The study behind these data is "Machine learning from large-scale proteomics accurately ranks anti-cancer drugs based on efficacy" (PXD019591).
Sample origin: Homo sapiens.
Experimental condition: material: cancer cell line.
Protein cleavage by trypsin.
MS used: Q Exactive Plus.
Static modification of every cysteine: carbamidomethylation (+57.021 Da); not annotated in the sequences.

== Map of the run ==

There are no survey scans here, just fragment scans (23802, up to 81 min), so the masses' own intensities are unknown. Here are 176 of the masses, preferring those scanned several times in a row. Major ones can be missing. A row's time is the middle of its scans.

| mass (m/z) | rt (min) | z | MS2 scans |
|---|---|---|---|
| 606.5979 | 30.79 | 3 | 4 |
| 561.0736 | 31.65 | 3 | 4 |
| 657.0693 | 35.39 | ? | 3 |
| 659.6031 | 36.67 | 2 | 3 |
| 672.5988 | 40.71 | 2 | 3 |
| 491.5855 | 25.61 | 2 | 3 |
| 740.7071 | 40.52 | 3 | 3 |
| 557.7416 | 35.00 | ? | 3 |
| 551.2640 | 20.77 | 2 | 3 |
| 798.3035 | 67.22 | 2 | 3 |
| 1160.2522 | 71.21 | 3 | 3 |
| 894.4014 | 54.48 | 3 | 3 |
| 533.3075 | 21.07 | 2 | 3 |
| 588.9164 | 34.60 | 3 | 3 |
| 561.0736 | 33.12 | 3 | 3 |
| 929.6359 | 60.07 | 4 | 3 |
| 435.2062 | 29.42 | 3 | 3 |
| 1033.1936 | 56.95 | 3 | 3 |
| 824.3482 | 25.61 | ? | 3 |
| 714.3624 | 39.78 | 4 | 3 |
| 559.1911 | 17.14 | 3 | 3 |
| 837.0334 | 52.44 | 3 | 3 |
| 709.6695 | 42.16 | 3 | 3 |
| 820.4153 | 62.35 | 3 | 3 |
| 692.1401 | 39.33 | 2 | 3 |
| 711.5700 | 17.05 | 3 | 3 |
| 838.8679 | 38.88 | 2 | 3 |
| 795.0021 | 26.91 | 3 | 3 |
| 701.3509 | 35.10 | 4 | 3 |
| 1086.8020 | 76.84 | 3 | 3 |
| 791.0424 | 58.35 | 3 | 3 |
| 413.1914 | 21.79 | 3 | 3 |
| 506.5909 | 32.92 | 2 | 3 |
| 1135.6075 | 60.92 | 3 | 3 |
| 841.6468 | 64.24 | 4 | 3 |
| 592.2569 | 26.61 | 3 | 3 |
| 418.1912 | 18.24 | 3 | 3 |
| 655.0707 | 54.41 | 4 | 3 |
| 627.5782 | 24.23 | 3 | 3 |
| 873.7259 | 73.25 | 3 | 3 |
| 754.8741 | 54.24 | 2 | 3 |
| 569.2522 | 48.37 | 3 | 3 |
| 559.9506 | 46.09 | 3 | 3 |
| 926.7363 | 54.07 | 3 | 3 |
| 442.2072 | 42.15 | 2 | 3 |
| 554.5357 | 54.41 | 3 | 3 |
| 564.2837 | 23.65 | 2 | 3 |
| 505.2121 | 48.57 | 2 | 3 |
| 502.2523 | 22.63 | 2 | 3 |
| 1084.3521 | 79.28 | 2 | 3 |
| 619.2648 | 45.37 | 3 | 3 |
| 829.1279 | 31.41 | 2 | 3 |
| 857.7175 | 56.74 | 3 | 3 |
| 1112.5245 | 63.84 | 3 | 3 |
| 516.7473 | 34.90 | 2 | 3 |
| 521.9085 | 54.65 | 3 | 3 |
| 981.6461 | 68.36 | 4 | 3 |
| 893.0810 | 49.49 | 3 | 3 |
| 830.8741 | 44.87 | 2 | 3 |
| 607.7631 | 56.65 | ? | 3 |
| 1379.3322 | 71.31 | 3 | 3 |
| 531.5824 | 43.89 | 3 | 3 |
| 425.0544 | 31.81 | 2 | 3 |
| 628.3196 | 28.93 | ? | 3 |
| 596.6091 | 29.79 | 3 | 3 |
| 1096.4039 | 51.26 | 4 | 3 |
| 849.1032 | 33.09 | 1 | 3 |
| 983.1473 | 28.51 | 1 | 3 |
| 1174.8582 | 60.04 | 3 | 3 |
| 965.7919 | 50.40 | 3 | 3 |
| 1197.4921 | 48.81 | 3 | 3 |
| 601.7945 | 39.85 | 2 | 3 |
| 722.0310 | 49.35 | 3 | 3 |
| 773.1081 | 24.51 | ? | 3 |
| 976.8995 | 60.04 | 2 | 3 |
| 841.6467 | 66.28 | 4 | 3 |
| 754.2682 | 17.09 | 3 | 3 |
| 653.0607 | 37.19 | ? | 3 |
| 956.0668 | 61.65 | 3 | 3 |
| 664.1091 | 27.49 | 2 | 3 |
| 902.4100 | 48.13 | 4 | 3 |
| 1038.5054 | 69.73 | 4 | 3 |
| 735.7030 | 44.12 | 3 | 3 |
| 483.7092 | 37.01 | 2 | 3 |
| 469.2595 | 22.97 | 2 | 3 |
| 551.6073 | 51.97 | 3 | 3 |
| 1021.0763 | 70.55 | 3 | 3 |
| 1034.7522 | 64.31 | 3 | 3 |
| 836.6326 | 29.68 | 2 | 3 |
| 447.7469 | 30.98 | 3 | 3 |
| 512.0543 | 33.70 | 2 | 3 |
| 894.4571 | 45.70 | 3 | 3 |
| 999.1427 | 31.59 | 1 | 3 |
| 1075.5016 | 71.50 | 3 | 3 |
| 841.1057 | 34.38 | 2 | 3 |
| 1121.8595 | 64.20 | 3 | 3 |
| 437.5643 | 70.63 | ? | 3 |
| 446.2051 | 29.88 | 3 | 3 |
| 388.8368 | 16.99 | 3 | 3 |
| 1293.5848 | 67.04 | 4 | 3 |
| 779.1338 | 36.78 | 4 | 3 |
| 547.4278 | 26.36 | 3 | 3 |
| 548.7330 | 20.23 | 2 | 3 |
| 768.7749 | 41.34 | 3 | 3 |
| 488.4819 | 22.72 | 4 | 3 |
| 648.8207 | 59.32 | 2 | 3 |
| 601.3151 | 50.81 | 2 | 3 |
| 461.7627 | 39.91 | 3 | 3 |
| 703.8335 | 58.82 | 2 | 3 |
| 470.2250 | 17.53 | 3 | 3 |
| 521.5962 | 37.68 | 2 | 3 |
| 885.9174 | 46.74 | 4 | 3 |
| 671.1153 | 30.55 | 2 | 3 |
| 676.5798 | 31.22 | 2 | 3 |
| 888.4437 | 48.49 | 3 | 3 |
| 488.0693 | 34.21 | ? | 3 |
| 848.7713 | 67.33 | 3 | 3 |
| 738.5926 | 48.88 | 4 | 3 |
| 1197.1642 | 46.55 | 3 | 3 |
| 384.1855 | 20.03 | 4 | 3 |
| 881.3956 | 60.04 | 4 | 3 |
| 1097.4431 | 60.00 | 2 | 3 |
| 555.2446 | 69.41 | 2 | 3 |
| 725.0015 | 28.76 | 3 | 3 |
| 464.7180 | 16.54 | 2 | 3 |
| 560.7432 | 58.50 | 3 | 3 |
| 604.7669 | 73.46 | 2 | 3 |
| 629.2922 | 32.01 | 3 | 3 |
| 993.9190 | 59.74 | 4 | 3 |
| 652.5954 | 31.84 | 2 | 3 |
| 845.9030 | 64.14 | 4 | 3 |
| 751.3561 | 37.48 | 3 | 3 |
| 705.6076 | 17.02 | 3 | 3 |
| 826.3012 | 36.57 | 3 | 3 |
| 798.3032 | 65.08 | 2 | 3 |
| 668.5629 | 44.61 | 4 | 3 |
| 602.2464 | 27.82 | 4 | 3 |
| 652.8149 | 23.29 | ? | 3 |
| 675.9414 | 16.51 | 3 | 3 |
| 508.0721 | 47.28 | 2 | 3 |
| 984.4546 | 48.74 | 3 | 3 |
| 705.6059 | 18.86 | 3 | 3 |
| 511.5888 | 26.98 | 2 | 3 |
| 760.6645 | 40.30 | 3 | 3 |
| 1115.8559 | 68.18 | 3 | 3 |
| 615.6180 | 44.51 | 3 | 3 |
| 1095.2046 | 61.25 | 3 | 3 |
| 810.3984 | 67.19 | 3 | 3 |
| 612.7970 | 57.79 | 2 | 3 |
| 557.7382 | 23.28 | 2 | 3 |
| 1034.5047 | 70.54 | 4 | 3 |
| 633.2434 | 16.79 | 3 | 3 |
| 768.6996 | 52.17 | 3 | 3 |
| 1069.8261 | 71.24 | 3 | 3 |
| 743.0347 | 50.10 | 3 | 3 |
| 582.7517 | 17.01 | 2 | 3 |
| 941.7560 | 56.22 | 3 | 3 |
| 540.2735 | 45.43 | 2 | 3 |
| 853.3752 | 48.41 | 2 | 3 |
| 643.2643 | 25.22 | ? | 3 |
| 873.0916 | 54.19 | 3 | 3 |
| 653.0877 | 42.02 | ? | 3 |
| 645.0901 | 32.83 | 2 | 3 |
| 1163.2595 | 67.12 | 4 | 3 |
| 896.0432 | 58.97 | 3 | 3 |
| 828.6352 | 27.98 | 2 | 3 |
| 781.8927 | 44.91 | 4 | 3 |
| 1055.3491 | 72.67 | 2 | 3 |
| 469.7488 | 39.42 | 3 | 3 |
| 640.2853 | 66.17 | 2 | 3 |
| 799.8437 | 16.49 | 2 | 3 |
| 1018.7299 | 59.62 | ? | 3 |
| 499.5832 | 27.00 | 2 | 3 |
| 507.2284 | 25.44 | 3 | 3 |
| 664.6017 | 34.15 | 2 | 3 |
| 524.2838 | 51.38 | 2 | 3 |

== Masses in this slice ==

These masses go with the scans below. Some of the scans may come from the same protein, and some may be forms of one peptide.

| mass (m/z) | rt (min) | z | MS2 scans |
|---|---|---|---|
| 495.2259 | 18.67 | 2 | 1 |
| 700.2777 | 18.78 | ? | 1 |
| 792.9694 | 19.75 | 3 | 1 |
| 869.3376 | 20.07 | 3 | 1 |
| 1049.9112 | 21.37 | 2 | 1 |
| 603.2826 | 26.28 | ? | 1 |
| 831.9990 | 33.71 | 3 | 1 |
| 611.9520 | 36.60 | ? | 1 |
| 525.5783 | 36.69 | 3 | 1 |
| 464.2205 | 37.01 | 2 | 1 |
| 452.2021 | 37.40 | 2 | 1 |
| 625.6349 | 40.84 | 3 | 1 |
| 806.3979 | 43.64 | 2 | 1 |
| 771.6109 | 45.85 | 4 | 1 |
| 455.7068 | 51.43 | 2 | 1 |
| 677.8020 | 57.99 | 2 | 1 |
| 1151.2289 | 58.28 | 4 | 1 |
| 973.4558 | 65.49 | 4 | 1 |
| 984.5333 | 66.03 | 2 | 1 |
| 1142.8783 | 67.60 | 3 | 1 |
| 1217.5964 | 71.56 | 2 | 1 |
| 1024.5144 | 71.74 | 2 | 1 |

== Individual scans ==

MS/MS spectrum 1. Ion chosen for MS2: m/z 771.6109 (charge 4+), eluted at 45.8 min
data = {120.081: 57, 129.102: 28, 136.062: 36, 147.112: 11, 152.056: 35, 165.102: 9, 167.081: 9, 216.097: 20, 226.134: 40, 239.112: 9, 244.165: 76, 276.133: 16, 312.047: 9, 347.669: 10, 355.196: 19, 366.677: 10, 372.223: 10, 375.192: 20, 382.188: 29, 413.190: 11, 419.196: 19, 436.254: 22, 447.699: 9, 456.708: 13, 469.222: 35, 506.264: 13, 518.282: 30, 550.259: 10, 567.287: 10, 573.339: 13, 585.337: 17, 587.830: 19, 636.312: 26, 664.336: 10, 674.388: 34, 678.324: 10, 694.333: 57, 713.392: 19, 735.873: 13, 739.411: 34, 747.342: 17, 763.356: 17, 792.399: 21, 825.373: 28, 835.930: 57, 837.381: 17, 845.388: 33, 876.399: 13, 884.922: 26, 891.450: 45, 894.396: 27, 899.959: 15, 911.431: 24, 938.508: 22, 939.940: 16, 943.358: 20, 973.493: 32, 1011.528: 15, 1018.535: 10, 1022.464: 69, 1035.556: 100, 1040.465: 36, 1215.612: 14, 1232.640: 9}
Identified fragments: 147.112 y1, 244.165 y2, 372.223 y3, 585.337 y5, 713.392 y6, 938.508 y8, 1035.556 y9, 518.282 y9++, 884.922 y15++, 382.188 b3, 469.222 b4, 694.333 b6, 347.669 b6++, 825.373 b7, 413.190 b7++, 456.708 b8++, 1040.465 b9, 129.102 y1-H2O, 355.196 y3-NH3, 1018.535 y9-NH3, 1232.640 y11-H3PO4, 735.873 y13-H3PO4++, 835.930 y15-H3PO4++, 899.959 y16-H3PO4++, 939.940 y16-H2O++, 973.493 y17-H3PO4++, 894.396 b8-H2O, 447.699 b8-H2O++, 216.097 internal-SQ, 239.112 internal-TH, 276.133 internal-QF, 567.287 internal-PQQNV, 664.336 internal-PPQQNV, 120.081 imm. F
Putative peptide: MIHSPQMSQFQSLTHQS[Phospho]PPQQNVQPK
Confidence: good
Other contenders: MIHSPQMSQFQSLT[Phospho]HQSPPQQNVQPK - speculative
Source protein: Bromodomain-containing protein 4 (BRD4, O60885)

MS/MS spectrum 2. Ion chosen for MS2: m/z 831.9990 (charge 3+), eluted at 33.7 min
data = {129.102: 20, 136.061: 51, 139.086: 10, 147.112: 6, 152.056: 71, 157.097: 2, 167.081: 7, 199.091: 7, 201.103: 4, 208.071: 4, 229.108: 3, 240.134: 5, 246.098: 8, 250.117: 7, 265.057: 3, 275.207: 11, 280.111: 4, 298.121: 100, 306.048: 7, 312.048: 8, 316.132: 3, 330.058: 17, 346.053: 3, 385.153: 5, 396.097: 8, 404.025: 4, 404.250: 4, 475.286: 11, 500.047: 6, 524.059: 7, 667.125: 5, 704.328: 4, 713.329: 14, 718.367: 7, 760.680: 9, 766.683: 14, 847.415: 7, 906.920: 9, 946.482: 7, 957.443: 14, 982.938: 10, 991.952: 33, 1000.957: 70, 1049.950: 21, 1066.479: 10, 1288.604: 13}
Identified fragments: 147.112 y1, 275.207 y2, 404.250 y3, 475.286 y4, 718.367 y6, 847.415 y7, 946.482 y8, 1049.950 y19++, 265.057 b2, 396.097 b3, 129.102 y1-H2O, 1288.604 y12-H3PO4, 713.329 y13-H3PO4++, 906.920 y17-H3PO4++, 957.443 y18-H3PO4++, 1000.957 y19-H3PO4++, 1066.479 y20-H3PO4++, 167.081 b2-H3PO4, 298.121 b3-H3PO4, 385.153 b4-H3PO4, 316.132 internal-PMS
Putative peptide: S[Phospho]PMSTNSSVHTGS[Phospho]DVEQDAEKK
Confidence: fair
Other contenders: S[Phospho]PMSTNSSVHT[Phospho]GSDVEQDAEKK - speculative
Source protein: MYND-type zinc finger-containing chromatin reader ZMYND8 (ZMYND8, Q9ULU4)

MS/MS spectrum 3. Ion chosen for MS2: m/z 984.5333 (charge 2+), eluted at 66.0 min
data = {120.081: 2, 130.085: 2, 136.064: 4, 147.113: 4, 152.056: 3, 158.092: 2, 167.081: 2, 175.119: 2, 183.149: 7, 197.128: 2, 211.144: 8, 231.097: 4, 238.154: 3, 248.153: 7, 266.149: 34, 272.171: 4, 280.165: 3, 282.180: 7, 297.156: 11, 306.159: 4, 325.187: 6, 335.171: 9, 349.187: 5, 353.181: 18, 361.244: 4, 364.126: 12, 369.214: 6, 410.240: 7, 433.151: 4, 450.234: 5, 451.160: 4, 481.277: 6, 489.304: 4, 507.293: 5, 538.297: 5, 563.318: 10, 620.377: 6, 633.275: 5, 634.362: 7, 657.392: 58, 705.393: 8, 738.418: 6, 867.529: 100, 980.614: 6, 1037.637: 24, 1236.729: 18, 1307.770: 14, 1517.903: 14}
Identified fragments: 147.113 y1, 361.244 y3, 489.304 y4, 657.392 y6, 867.529 y8, 980.614 y9, 1037.637 y10, 1236.729 y12, 1307.770 y13, 1517.903 y15, 364.126 b3, 451.160 b4, 130.085 y1-NH3, 167.081 b2-H3PO4, 266.149 b3-H3PO4, 353.181 b4-H3PO4, 433.151 b4-H2O, 450.234 b5-H3PO4, 563.318 b6-H3PO4, 705.393 b8-H3PO4, 183.149 internal-PL-CO, 197.128 internal-PV, 211.144 internal-PL, 282.180 internal-PLA, 297.156 internal-PAQ, 369.214 internal-SPLA, 410.240 internal-LPAQ, 481.277 internal-PLAAQ, 507.293 internal-PLPAQ, 538.297 internal-PLAAQG, 620.377 internal-PLPAQL
Putative peptide: S[Phospho]PVSPLAAQGIPLPAQLTK
Confidence: firm
Source protein: BTB/POZ domain-containing protein KCTD15 (KCTD15, Q96SI1)

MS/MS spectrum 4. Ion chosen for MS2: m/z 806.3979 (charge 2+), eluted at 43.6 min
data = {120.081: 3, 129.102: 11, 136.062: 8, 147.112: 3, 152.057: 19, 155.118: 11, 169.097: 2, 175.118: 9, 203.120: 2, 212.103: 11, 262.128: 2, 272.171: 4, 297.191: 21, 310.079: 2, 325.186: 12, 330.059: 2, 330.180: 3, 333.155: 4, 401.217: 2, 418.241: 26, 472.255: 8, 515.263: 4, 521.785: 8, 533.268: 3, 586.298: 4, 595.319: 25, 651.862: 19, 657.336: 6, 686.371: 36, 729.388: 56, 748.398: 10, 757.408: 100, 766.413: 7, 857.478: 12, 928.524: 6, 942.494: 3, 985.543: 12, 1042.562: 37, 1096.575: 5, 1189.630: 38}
Identified fragments: 175.118 y1, 418.241 y4, 533.268 y5, 729.388 y7, 857.478 y8, 928.524 y9, 985.543 y10, 1042.562 y11, 521.785 y11++, 1189.630 y12, 595.319 y12++, 651.862 y13++, 310.079 b3, 401.217 y4-NH3, 686.371 y14-H3PO4++, 212.103 b3-H3PO4, 325.186 b4-H3PO4, 472.255 b5-H3PO4, 586.298 b7-H3PO4, 657.336 b8-H3PO4, 1096.575 b12-H3PO4, 757.408 parent-H3PO4++, 297.191 internal-AKP, 333.155 internal-FGGA, 120.081 imm. F
Putative peptide: AAS[Phospho]IFGGAKPVDTAAR
Confidence: firm
Source protein: Eukaryotic translation initiation factor 4B (EIF4B, P23588)

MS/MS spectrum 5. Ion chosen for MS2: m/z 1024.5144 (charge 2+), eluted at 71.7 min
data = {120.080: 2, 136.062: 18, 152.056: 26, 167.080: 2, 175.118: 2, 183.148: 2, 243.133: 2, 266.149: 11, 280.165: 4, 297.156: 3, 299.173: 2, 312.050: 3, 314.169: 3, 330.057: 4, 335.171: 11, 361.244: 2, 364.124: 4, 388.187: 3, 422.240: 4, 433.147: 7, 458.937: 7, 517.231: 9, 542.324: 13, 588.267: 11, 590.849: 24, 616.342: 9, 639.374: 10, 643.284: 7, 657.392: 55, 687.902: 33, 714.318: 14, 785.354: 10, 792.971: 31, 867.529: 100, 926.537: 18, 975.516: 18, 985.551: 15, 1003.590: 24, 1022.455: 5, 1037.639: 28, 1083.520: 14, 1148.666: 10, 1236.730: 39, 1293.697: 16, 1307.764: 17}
Relative to scan 3, this peptide measures about 79.96 Da heavier. Shared peaks include that scan's b3, y3, y6, y8, y10, y12 and y13.
Identified fragments: 361.244 y3, 657.392 y6, 867.529 y8, 1037.639 y10, 1236.730 y12, 1307.764 y13, 364.124 b3, 542.324 y5-H2O, 1148.666 y11-NH3, 167.080 b2-H3PO4, 266.149 b3-H3PO4, 433.147 b4-H3PO4, 643.284 b6-H3PO4, 714.318 b7-H3PO4, 785.354 b8-H3PO4, 1083.520 b11-H3PO4, 975.516 parent-H3PO4++, 297.156 internal-PAQ, 299.173 internal-QGI
Putative peptide: S[Phospho]PVS[Phospho]PLAAQGIPLPAQLTK
Confidence: firm
Source protein: BTB/POZ domain-containing protein KCTD15 (KCTD15, Q96SI1)

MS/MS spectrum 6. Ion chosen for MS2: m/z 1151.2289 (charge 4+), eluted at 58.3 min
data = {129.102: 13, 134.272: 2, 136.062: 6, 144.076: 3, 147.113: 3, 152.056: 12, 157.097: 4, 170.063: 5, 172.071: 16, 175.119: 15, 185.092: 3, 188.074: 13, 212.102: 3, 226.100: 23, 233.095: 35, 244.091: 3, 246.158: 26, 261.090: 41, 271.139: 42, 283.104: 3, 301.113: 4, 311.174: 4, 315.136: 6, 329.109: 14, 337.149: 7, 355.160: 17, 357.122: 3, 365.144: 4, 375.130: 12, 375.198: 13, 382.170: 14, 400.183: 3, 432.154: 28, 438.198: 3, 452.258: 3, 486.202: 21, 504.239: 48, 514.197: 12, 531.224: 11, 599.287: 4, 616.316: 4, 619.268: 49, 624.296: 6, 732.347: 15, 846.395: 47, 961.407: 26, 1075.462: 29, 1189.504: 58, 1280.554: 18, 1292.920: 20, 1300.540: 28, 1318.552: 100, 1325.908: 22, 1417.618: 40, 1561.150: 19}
Identified fragments: 175.119 y1, 246.158 y2, 375.198 y3, 504.239 y4, 619.268 y5, 732.347 y6, 846.395 y7, 1075.462 y9, 1189.504 y10, 1318.552 y11, 1417.618 y12, 261.090 b2, 375.130 b3, 432.154 b4, 531.224 b5, 1300.540 y11-H2O, 357.122 b3-H2O, 514.197 b5-NH3, 233.095 a2, 129.102 internal-GV-CO, 144.076 internal-NG-CO, 157.097 internal-GV, 172.071 internal-NG, 244.091 internal-EN, 271.139 internal-NGV, 283.104 internal-ENG-H2O, 301.113 internal-ENG, 400.183 internal-ENGV
Putative peptide: MENGVLGNALEGVHVEEEEGEKT[Phospho]EDES[Phospho]LVENNDNIDEEAR
Confidence: good
Source protein: Nuclear autoantigenic sperm protein (NASP, P49321)

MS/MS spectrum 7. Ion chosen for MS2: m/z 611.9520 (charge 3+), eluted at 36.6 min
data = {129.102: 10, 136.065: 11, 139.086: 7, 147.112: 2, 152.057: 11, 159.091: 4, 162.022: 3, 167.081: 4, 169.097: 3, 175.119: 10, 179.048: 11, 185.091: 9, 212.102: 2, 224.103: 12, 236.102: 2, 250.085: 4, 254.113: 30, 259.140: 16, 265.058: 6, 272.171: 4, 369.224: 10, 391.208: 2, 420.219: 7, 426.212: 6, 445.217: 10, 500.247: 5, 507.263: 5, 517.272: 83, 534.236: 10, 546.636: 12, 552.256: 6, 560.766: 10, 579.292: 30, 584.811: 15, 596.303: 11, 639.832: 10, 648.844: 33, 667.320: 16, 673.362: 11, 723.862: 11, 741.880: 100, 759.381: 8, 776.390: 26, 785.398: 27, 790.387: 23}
Identified fragments: 175.119 y1, 420.219 y4, 517.272 y5, 259.140 y5++, 673.362 y7, 584.811 y11++, 648.844 y12++, 741.880 y13++, 785.398 y14++, 265.058 b2, 500.247 y5-NH3, 639.832 y12-H2O++, 776.390 y14-H2O++, 167.081 b2-H3PO4, 254.113 b3-H3PO4, 560.766 b10-H3PO4++, 579.292 parent-H3PO4+++, 185.091 internal-PS, 212.102 internal-PN, 159.091 imm. W
Putative peptide: S[Phospho]PSWQRPNQGVPSTGR
Confidence: good
Other contenders: SPS[Phospho]WQRPNQGVPSTGR - speculative
Source protein: PDZ and LIM domain protein 5 (PDLIM5, Q96HC4)

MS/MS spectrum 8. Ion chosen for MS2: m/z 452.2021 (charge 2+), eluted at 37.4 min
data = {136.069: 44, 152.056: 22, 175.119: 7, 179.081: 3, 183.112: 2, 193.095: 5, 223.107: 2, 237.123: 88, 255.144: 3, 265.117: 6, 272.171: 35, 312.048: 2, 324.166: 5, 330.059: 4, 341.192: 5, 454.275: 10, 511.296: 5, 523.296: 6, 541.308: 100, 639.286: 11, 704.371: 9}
Identified fragments: 175.119 y1, 272.171 y2, 639.286 y5, 265.117 b2, 255.144 y2-NH3, 341.192 y3-H3PO4, 454.275 y4-H3PO4, 541.308 y5-H3PO4, 704.371 y6-H3PO4, 237.123 a2
Putative peptide: TYSLS[Phospho]PR
Confidence: good
Other contenders: TYT[Phospho]VSPR - speculative
Source protein: LIM domain-binding protein 1 (LDB1, Q86U70)

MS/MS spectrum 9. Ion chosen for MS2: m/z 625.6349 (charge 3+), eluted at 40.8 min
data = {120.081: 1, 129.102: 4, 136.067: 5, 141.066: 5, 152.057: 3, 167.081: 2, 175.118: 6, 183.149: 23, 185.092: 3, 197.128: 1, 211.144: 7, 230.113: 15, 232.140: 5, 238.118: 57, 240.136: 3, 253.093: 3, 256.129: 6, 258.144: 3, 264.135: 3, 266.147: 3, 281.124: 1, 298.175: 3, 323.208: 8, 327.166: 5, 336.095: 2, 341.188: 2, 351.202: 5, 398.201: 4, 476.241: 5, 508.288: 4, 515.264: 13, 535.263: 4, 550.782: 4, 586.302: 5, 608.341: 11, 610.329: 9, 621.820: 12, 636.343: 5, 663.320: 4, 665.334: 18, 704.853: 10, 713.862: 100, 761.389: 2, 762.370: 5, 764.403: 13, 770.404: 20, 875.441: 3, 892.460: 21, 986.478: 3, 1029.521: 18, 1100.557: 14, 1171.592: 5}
Identified fragments: 175.118 y1, 232.140 y2, 508.288 y4, 636.343 y5, 764.403 y6, 892.460 y7, 1029.521 y8, 515.264 y8++, 1100.557 y9, 550.782 y9++, 1171.592 y10, 586.302 y10++, 621.820 y11++, 665.334 y12++, 713.862 y13++, 770.404 y14++, 336.095 b3, 875.441 y7-NH3, 704.853 y13-H2O++, 141.066 b2-H3PO4, 238.118 b3-H3PO4, 351.202 b4-H3PO4, 167.081 internal-PS-H2O, 183.149 internal-PL-CO, 185.092 internal-PS, 211.144 internal-PL, 230.113 internal-SAA, 256.129 internal-PSA, 298.175 internal-LPS, 327.166 internal-PSAA, 398.201 internal-PSAAA, 535.263 internal-PSAAAH
Putative peptide: S[Phospho]APLPSAAAHQQQLYGR
Confidence: firm
Source protein: Histone acetyltransferase KAT6A (KAT6A, Q92794)

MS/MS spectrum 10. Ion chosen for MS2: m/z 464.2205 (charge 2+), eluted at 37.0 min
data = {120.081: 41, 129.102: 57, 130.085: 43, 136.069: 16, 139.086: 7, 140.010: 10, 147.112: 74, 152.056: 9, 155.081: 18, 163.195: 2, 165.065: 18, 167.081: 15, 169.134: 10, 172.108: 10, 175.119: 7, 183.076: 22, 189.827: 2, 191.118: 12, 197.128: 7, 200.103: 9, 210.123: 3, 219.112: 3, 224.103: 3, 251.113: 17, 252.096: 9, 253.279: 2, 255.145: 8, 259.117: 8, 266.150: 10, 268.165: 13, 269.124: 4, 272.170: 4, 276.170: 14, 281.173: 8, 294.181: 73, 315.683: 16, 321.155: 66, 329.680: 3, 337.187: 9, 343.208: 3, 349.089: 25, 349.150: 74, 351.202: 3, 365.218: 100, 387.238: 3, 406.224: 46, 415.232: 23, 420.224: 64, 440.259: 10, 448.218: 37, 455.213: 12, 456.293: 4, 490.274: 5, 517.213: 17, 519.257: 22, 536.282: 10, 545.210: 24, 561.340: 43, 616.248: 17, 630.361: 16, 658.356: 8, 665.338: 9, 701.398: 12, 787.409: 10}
Identified fragments: 147.112 y1, 294.181 y2, 365.218 y3, 561.340 y5, 281.173 y5++, 200.103 b2, 129.102 y1-H2O, 130.085 y1-NH3, 276.170 y2-H2O, 630.361 y6-H3PO4, 315.683 y6-H3PO4++, 701.398 y7-H3PO4, 351.202 y7-H3PO4++, 183.076 b2-NH3, 269.124 b3-H3PO4, 349.089 b3-H2O, 545.210 b5-H2O, 536.282 b6-H3PO4, 616.248 b6-H2O, 172.108 a2, 415.232 parent-H3PO4++, 455.213 parent-H2O++, 169.134 internal-PV-CO, 191.118 internal-AF-CO, 197.128 internal-PV, 219.112 internal-AF, 268.165 internal-PVA, 120.081 imm. F
Putative peptide: QAS[Phospho]PVAFK
Confidence: firm
Source protein: Neuropeptide Y receptor type 1 (NPY1R, P25929)

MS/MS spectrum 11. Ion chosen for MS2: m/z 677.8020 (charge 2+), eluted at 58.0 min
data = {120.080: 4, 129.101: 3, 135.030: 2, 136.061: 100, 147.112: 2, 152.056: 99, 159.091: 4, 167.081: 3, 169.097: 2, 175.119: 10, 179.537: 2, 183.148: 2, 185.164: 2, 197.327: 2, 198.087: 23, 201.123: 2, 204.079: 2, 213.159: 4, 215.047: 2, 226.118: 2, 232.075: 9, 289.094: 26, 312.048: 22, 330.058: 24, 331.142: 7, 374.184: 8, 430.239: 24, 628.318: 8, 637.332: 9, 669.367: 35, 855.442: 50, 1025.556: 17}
Identified fragments: 175.119 y1, 430.239 y4, 232.075 b2, 289.094 b3, 669.367 y7-H3PO4, 855.442 y8-H3PO4, 1025.556 y10-H3PO4, 204.079 a2, 331.142 internal-CGL, 159.091 imm. W
Putative peptide: ACGLWGLS[Phospho]PASR
Confidence: firm
Source protein: Isoform 6 of Splicing factor 1 (SF1, Q15637-6)

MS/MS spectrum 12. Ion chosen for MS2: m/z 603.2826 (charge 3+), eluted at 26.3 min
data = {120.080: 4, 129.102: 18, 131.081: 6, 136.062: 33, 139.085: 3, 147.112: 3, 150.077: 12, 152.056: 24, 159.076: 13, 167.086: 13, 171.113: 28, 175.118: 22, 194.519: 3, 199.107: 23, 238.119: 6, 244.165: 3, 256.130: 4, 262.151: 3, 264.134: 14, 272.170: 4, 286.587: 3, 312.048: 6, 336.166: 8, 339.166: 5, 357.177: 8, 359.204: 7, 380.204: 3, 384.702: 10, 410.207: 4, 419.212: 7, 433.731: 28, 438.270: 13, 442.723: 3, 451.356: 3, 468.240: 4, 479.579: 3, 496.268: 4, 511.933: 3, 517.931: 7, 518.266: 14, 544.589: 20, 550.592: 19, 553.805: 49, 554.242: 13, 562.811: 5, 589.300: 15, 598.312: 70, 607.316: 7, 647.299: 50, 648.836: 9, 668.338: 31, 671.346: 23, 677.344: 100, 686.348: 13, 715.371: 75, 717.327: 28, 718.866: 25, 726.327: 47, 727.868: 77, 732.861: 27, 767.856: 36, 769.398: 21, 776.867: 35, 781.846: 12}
Identified fragments: 175.118 y1, 262.151 y2, 359.204 y3, 715.371 y7, 647.299 y12++, 726.327 y14++, 776.867 y15++, 550.592 y16+++, 159.076 b2, 256.130 b3, 357.177 b4, 598.312 y12-H3PO4++, 648.836 y13-H3PO4++, 677.344 y14-H3PO4++, 717.327 y14-H2O++, 727.868 y15-H3PO4++, 767.856 y15-H2O++, 238.119 b3-H2O, 339.166 b4-H2O, 419.212 b9-H2O++, 131.081 a2, 171.113 internal-PT-CO, 199.107 internal-PT
Putative peptide: ASPTGTPSRAS[Phospho]PTGTPSR
Confidence: good
Other contenders: ASPTGTPS[Phospho]RASPTGTPSR - speculative
Source protein: Uncharacterized protein DKFZp434B061 (Q9UF83)

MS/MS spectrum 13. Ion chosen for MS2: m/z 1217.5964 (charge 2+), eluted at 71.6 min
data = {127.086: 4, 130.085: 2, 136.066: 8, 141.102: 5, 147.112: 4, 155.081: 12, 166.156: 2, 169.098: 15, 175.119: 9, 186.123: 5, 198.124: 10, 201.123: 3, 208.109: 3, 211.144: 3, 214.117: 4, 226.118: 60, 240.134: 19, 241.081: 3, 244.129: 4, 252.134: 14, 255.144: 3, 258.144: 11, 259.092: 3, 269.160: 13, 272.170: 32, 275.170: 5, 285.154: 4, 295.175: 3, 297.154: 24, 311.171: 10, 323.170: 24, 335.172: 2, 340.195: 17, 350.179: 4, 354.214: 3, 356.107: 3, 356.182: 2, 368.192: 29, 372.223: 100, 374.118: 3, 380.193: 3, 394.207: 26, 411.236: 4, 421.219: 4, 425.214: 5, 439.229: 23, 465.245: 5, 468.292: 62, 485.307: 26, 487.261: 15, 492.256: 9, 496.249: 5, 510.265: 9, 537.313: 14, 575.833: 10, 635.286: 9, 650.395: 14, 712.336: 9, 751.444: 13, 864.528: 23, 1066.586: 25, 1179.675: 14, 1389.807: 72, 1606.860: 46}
Identified fragments: 175.119 y1, 272.170 y2, 468.292 y4, 635.286 y5, 155.081 b2, 226.118 b3, 297.154 b4, 368.192 b5, 439.229 b6, 510.265 b7, 255.144 y2-NH3, 354.214 y3-NH3, 537.313 y5-H3PO4, 650.395 y6-H3PO4, 751.444 y7-H3PO4, 864.528 y8-H3PO4, 1066.586 y10-H3PO4, 1179.675 y11-H3PO4, 1389.807 y13-H3PO4, 1606.860 y15-H3PO4, 208.109 b3-H2O, 350.179 b5-H2O, 421.219 b6-H2O, 492.256 b7-H2O, 712.336 b9-H2O, 127.086 a2, 198.124 a3, 269.160 a4, 340.195 a5, 411.236 a6, 141.102 internal-PA-CO, 169.098 internal-PA, 201.123 internal-LS, 211.144 internal-PL, 214.117 internal-AAA, 240.134 internal-PAA, 285.154 internal-AAAA, 311.171 internal-PAAA
Putative peptide: GPAAAAAGYGCPLLSDLTLS[Phospho]PVPR
Confidence: firm
Source protein: Transcription factor Gibbin (AHDC1, Q5TGY3)

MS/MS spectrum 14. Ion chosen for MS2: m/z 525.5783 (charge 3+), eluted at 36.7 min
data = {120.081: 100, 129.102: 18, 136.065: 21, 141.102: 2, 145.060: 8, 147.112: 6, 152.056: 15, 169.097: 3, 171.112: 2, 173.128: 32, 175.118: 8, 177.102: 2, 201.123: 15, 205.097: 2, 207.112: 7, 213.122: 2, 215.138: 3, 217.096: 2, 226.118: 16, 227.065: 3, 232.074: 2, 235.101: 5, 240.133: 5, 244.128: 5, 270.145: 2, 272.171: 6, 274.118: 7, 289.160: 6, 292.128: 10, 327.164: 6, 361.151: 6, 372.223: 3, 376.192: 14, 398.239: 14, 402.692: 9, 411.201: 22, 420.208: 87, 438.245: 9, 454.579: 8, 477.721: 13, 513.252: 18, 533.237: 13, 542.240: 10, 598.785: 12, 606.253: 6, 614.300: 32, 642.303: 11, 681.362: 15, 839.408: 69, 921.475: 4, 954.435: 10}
Identified fragments: 175.118 y1, 289.160 y2, 376.192 y3, 513.252 y4, 614.300 y5, 839.408 y7, 420.208 y7++, 954.435 y8, 477.721 y8++, 542.240 y9++, 598.785 y10++, 642.303 y11++, 145.060 b2, 292.128 b3, 411.201 y7-H2O++, 533.237 y9-H2O++, 274.118 b3-H2O, 361.151 b4-H2O, 173.128 internal-SL-CO, 177.102 internal-GF-CO, 201.123 internal-SL, 205.097 internal-GF, 226.118 internal-PQ, 327.164 internal-PQT, 120.081 imm. F
Putative peptide: SGFSLEDPQTHSNR
Confidence: firm
Source protein: Heat shock protein HSP 90-beta (HSP90AB1, P08238)

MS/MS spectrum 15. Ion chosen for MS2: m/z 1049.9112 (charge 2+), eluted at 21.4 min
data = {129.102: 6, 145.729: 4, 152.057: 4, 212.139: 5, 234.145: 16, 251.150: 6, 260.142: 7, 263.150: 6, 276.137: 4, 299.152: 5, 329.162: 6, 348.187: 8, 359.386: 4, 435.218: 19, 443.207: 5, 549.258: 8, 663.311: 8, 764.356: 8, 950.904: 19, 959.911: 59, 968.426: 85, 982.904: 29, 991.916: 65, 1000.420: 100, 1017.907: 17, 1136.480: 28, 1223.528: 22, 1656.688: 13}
Identified fragments: 234.145 y2, 348.187 y3, 435.218 y4, 549.258 y5, 663.311 y6, 764.356 y7, 1136.480 y12, 1223.528 y13, 260.142 b2, 129.102 y1-H2O, 329.162 b3-H3PO4, 443.207 b5-H3PO4, 1017.907 parent-CH4SO++
Putative peptide: KMS[Phospho]GGSTM[Oxidation]SSGGGNTNNSNSK
Confidence: fair
Other contenders: KM[Oxidation]S[Phospho]GGSTMSSGGGNTNNSNSK - speculative
Source protein: LIM domain-binding protein 1 (LDB1, Q86U70)

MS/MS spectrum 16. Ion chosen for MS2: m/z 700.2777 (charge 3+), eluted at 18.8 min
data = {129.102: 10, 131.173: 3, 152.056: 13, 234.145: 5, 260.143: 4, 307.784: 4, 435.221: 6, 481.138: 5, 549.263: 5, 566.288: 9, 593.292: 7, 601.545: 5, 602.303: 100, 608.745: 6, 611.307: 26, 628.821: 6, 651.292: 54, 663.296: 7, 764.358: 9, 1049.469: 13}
Identified fragments: 234.145 y2, 435.221 y4, 549.263 y5, 764.358 y7, 1049.469 y11, 260.143 b2, 129.102 y1-H2O
Putative peptide: KMS[Phospho]GGSTM[Oxidation]SSGGGNTNNSNSK
Confidence: speculative
Other contenders: KMSGGS[Phospho]TM[Oxidation]SSGGGNTNNSNSK - speculative; KMSGGSTM[Oxidation]S[Phospho]SGGGNTNNSNSK - speculative; KMSGGST[Phospho]M[Oxidation]SSGGGNTNNSNSK - speculative
Source protein: LIM domain-binding protein 1 (LDB1, Q86U70), if the peptide is right

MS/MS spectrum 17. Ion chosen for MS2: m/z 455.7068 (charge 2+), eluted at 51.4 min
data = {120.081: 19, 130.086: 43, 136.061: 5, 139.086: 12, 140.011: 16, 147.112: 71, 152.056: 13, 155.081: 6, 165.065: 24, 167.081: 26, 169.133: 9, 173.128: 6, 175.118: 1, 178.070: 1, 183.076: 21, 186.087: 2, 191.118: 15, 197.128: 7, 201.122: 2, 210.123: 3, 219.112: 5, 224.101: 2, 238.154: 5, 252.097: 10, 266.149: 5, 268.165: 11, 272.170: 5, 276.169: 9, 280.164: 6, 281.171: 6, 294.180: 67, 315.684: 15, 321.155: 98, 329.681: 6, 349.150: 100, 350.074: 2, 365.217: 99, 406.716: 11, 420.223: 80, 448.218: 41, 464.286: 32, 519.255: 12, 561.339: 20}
Against scan 10, the neutral mass is about 17.03 Da lighter. The peaks in common include scan 10's y1, y2, y3, y5 and y5++. Moved by the same mass: that scan's b2 to 183.076.
Identified fragments: 147.112 y1, 294.180 y2, 365.217 y3, 464.286 y4, 561.339 y5, 281.171 y5++, 183.076 b2, 350.074 b3, 130.086 y1-NH3, 276.169 y2-H2O, 315.684 y6-H3PO4++, 165.065 b2-H2O, 252.097 b3-H3PO4, 349.150 b4-H3PO4, 448.218 b5-H3PO4, 519.255 b6-H3PO4, 155.081 a2, 406.716 parent-H3PO4++, 169.133 internal-PV-CO, 191.118 internal-AF-CO, 197.128 internal-PV, 219.112 internal-AF, 268.165 internal-PVA, 120.081 imm. F
Putative peptide: [Gln->pyro-Glu]-QAS[Phospho]PVAFK
Confidence: firm
Source protein: Neuropeptide Y receptor type 1 (NPY1R, P25929)

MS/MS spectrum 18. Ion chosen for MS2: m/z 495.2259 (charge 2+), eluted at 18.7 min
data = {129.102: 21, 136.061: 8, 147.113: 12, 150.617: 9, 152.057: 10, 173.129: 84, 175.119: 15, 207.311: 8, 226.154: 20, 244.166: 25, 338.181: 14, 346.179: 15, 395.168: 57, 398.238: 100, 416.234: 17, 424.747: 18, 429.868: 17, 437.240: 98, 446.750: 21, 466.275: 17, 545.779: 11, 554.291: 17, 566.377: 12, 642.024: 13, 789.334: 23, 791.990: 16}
Identified fragments: 147.113 y1, 244.166 y2, 398.238 y4, 789.334 y7, 395.168 y7++, 338.181 b3, 129.102 y1-H2O, 226.154 y2-H2O, 554.291 y6-H3PO4, 346.179 y7-H3PO4++, 173.129 a2
Putative peptide: SIHSS[Phospho]PGPK
Confidence: fair
Other contenders: SIHS[Phospho]SPGPK - speculative
Source protein: Kalirin (KALRN, O60229)

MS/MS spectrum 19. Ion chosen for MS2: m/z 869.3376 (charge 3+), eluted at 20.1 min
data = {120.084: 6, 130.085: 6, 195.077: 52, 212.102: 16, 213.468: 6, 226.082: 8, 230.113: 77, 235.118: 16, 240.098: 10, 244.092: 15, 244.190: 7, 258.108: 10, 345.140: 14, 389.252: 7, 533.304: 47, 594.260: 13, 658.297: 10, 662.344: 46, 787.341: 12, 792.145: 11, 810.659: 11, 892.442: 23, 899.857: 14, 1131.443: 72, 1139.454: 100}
Identified fragments: 389.252 y3, 533.304 y5, 662.344 y6, 892.442 y8, 1131.443 y19++, 230.113 b2, 345.140 b3, 130.085 y1-NH3, 899.857 y15-H2O++, 212.102 b2-H2O, 240.098 internal-EQ-H2O, 244.092 internal-QD, 258.108 internal-EQ
Putative peptide: TQDSDENEQEQQS[Phospho]DTEEGSNKK
Confidence: fair
Other contenders: TQDS[Phospho]DENEQEQQSDTEEGSNKK - speculative
Source protein: Protein phosphatase 1 regulatory subunit 12A (PPP1R12A, O14974)

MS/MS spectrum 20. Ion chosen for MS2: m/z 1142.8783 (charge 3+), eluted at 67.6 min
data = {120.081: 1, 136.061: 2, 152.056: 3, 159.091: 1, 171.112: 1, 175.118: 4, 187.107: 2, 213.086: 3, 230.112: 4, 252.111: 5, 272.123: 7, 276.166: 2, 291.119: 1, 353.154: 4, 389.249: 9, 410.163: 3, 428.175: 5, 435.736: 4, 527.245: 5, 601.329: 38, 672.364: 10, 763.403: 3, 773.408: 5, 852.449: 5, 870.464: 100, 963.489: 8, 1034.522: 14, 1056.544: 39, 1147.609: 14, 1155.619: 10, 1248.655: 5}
Identified fragments: 175.118 y1, 276.166 y2, 389.249 y3, 601.329 y5, 672.364 y6, 773.408 y7, 870.464 y8, 435.736 y8++, 1056.544 y9, 1155.619 y10, 252.111 b2, 353.154 b3, 763.403 b7, 963.489 b9, 1034.522 b10, 1147.609 b11, 1248.655 b12, 852.449 y8-H2O, 213.086 internal-PD, 230.112 internal-TQ, 272.123 internal-EAA, 428.175 internal-PDSQ, 527.245 internal-PDSQV, 159.091 imm. W
Putative peptide: HNTPSLLEAALTQEAST[Phospho]PDSQVWPTAPDITR
Confidence: tentative
Other contenders: HNTPSLLEAALTQEAS[Phospho]TPDSQVWPTAPDITR - speculative; HNTPSLLEAALTQEASTPDS[Phospho]QVWPTAPDITR - speculative
Source protein: Enhancer of mRNA-decapping protein 4 (EDC4, Q6P2E9)

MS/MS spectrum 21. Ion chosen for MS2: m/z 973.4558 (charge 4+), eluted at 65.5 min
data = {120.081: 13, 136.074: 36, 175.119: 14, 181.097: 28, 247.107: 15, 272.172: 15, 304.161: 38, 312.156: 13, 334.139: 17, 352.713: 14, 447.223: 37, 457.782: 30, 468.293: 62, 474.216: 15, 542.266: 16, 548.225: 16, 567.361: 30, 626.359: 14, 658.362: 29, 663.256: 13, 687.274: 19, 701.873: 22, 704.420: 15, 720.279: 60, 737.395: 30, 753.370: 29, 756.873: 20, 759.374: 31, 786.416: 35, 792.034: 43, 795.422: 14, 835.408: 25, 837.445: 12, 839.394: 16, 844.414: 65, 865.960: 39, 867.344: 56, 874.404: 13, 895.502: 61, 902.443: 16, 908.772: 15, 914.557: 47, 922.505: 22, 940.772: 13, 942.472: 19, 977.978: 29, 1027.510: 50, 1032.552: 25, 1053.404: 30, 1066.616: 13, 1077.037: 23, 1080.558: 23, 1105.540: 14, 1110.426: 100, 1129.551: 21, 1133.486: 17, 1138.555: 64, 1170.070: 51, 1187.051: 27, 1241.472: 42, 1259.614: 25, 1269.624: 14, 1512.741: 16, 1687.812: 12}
Identified fragments: 175.119 y1, 304.161 y2, 548.225 y4, 663.256 y5, 720.279 y6, 867.344 y7, 1053.404 y9, 1110.426 y10, 1241.472 y11, 1512.741 b14, 756.873 b14++, 977.978 b18++, 1027.510 b19++, 1077.037 b20++, 1105.540 b21++, 1170.070 b22++, 1687.812 b33-H3PO4++, 312.156 internal-VPD, 334.139 internal-GEF, 542.266 internal-PDVMV, 120.081 imm. F
Putative peptide: KKS[Phospho]PASTFALSSQVPDVMVVGEPTLMGGEFGDEDER
Confidence: tentative
Other contenders: KKSPAS[Phospho]TFALSSQVPDVMVVGEPTLMGGEFGDEDER - speculative; KKSPASTFALS[Phospho]SQVPDVMVVGEPTLMGGEFGDEDER - speculative; KKSPAST[Phospho]FALSSQVPDVMVVGEPTLMGGEFGDEDER - speculative
Source protein: LIM domain-binding protein 1 (LDB1, Q86U70)

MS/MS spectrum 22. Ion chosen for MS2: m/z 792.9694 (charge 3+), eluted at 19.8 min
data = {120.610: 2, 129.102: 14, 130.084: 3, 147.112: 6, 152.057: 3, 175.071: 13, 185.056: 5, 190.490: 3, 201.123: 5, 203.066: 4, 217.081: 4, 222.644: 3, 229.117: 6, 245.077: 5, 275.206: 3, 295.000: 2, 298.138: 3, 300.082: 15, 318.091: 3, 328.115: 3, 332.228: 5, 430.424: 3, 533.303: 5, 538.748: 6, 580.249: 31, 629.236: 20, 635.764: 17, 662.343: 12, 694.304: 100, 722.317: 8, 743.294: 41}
Identified fragments: 147.112 y1, 275.206 y2, 533.303 y5, 662.343 y6, 203.066 b2, 318.091 b3, 129.102 y1-H2O, 130.084 y1-NH3, 538.748 y10-H3PO4++, 185.056 b2-H2O, 300.082 b3-H2O, 175.071 a2
Putative peptide: DSDENEQEQQS[Phospho]DTEEGSNKK
Confidence: fair
Other contenders: DSDENEQEQQSDT[Phospho]EEGSNKK - speculative
Source protein: Protein phosphatase 1 regulatory subunit 12A (PPP1R12A, O14974)

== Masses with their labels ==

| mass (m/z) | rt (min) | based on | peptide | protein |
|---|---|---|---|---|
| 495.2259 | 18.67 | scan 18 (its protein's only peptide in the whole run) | SIHSS[Phospho]PGPK (site uncertain) | KALRN (rests on one peptide) |
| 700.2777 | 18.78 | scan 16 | KMS[Phospho]GGSTM[Oxidation]SSGGGNTNNSNSK (only a guess) | LDB1, if the peptide is right |
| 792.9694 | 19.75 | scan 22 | DSDENEQEQQS[Phospho]DTEEGSNKK (site uncertain) | PPP1R12A |
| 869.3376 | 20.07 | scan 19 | TQDSDENEQEQQS[Phospho]DTEEGSNKK (site uncertain) | PPP1R12A |
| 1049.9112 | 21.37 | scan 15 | KMS[Phospho]GGSTM[Oxidation]SSGGGNTNNSNSK (site uncertain) | LDB1 |
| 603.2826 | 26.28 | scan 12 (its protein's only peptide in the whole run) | ASPTGTPSRAS[Phospho]PTGTPSR (site uncertain) | Uncharacterized protein DKFZp434B061 (Q9UF83) (rests on one peptide) |
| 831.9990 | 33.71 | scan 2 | S[Phospho]PMSTNSSVHTGS[Phospho]DVEQDAEKK (site uncertain) | ZMYND8 |
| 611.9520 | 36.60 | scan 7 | S[Phospho]PSWQRPNQGVPSTGR (site uncertain) | PDLIM5 |
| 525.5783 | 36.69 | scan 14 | SGFSLEDPQTHSNR | HSP90AB1 |
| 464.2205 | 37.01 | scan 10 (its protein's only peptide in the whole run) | QAS[Phospho]PVAFK | NPY1R (rests on one peptide) |
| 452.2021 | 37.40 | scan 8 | TYSLS[Phospho]PR (site uncertain) | LDB1 |
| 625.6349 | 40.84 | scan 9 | S[Phospho]APLPSAAAHQQQLYGR | KAT6A |
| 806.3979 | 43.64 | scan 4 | AAS[Phospho]IFGGAKPVDTAAR | EIF4B |
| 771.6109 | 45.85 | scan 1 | MIHSPQMSQFQSLTHQS[Phospho]PPQQNVQPK (site uncertain) | BRD4 |
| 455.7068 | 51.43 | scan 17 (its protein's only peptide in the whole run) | [Gln->pyro-Glu]-QAS[Phospho]PVAFK | NPY1R (rests on one peptide) |
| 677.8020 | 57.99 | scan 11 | ACGLWGLS[Phospho]PASR | SF1 |
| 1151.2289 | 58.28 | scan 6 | MENGVLGNALEGVHVEEEEGEKT[Phospho]EDES[Phospho]LVENNDNIDEEAR | NASP |
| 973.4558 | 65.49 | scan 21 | KKS[Phospho]PASTFALSSQVPDVMVVGEPTLMGGEFGDEDER (site uncertain) | LDB1 |
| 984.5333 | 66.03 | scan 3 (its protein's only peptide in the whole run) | S[Phospho]PVSPLAAQGIPLPAQLTK | KCTD15 (rests on one peptide) |
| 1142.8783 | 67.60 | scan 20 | HNTPSLLEAALTQEAST[Phospho]PDSQVWPTAPDITR (site uncertain) | EDC4 |
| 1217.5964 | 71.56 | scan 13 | GPAAAAAGYGCPLLSDLTLS[Phospho]PVPR | AHDC1 |
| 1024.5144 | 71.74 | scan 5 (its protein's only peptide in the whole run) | S[Phospho]PVS[Phospho]PLAAQGIPLPAQLTK | KCTD15 (rests on one peptide) |

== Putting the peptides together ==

- Scans 8, 15 and 21: 3 peptides of LIM domain-binding protein 1 (LDB1, Q86U70). These scans cover residues 261-267 and 300-356 of its 411 residues. Scan 16 may belong here too.
- Scans 19 and 22: 2 peptides of Protein phosphatase 1 regulatory subunit 12A (PPP1R12A, O14974). These scans cover residues 859-880 of its 1030 residues.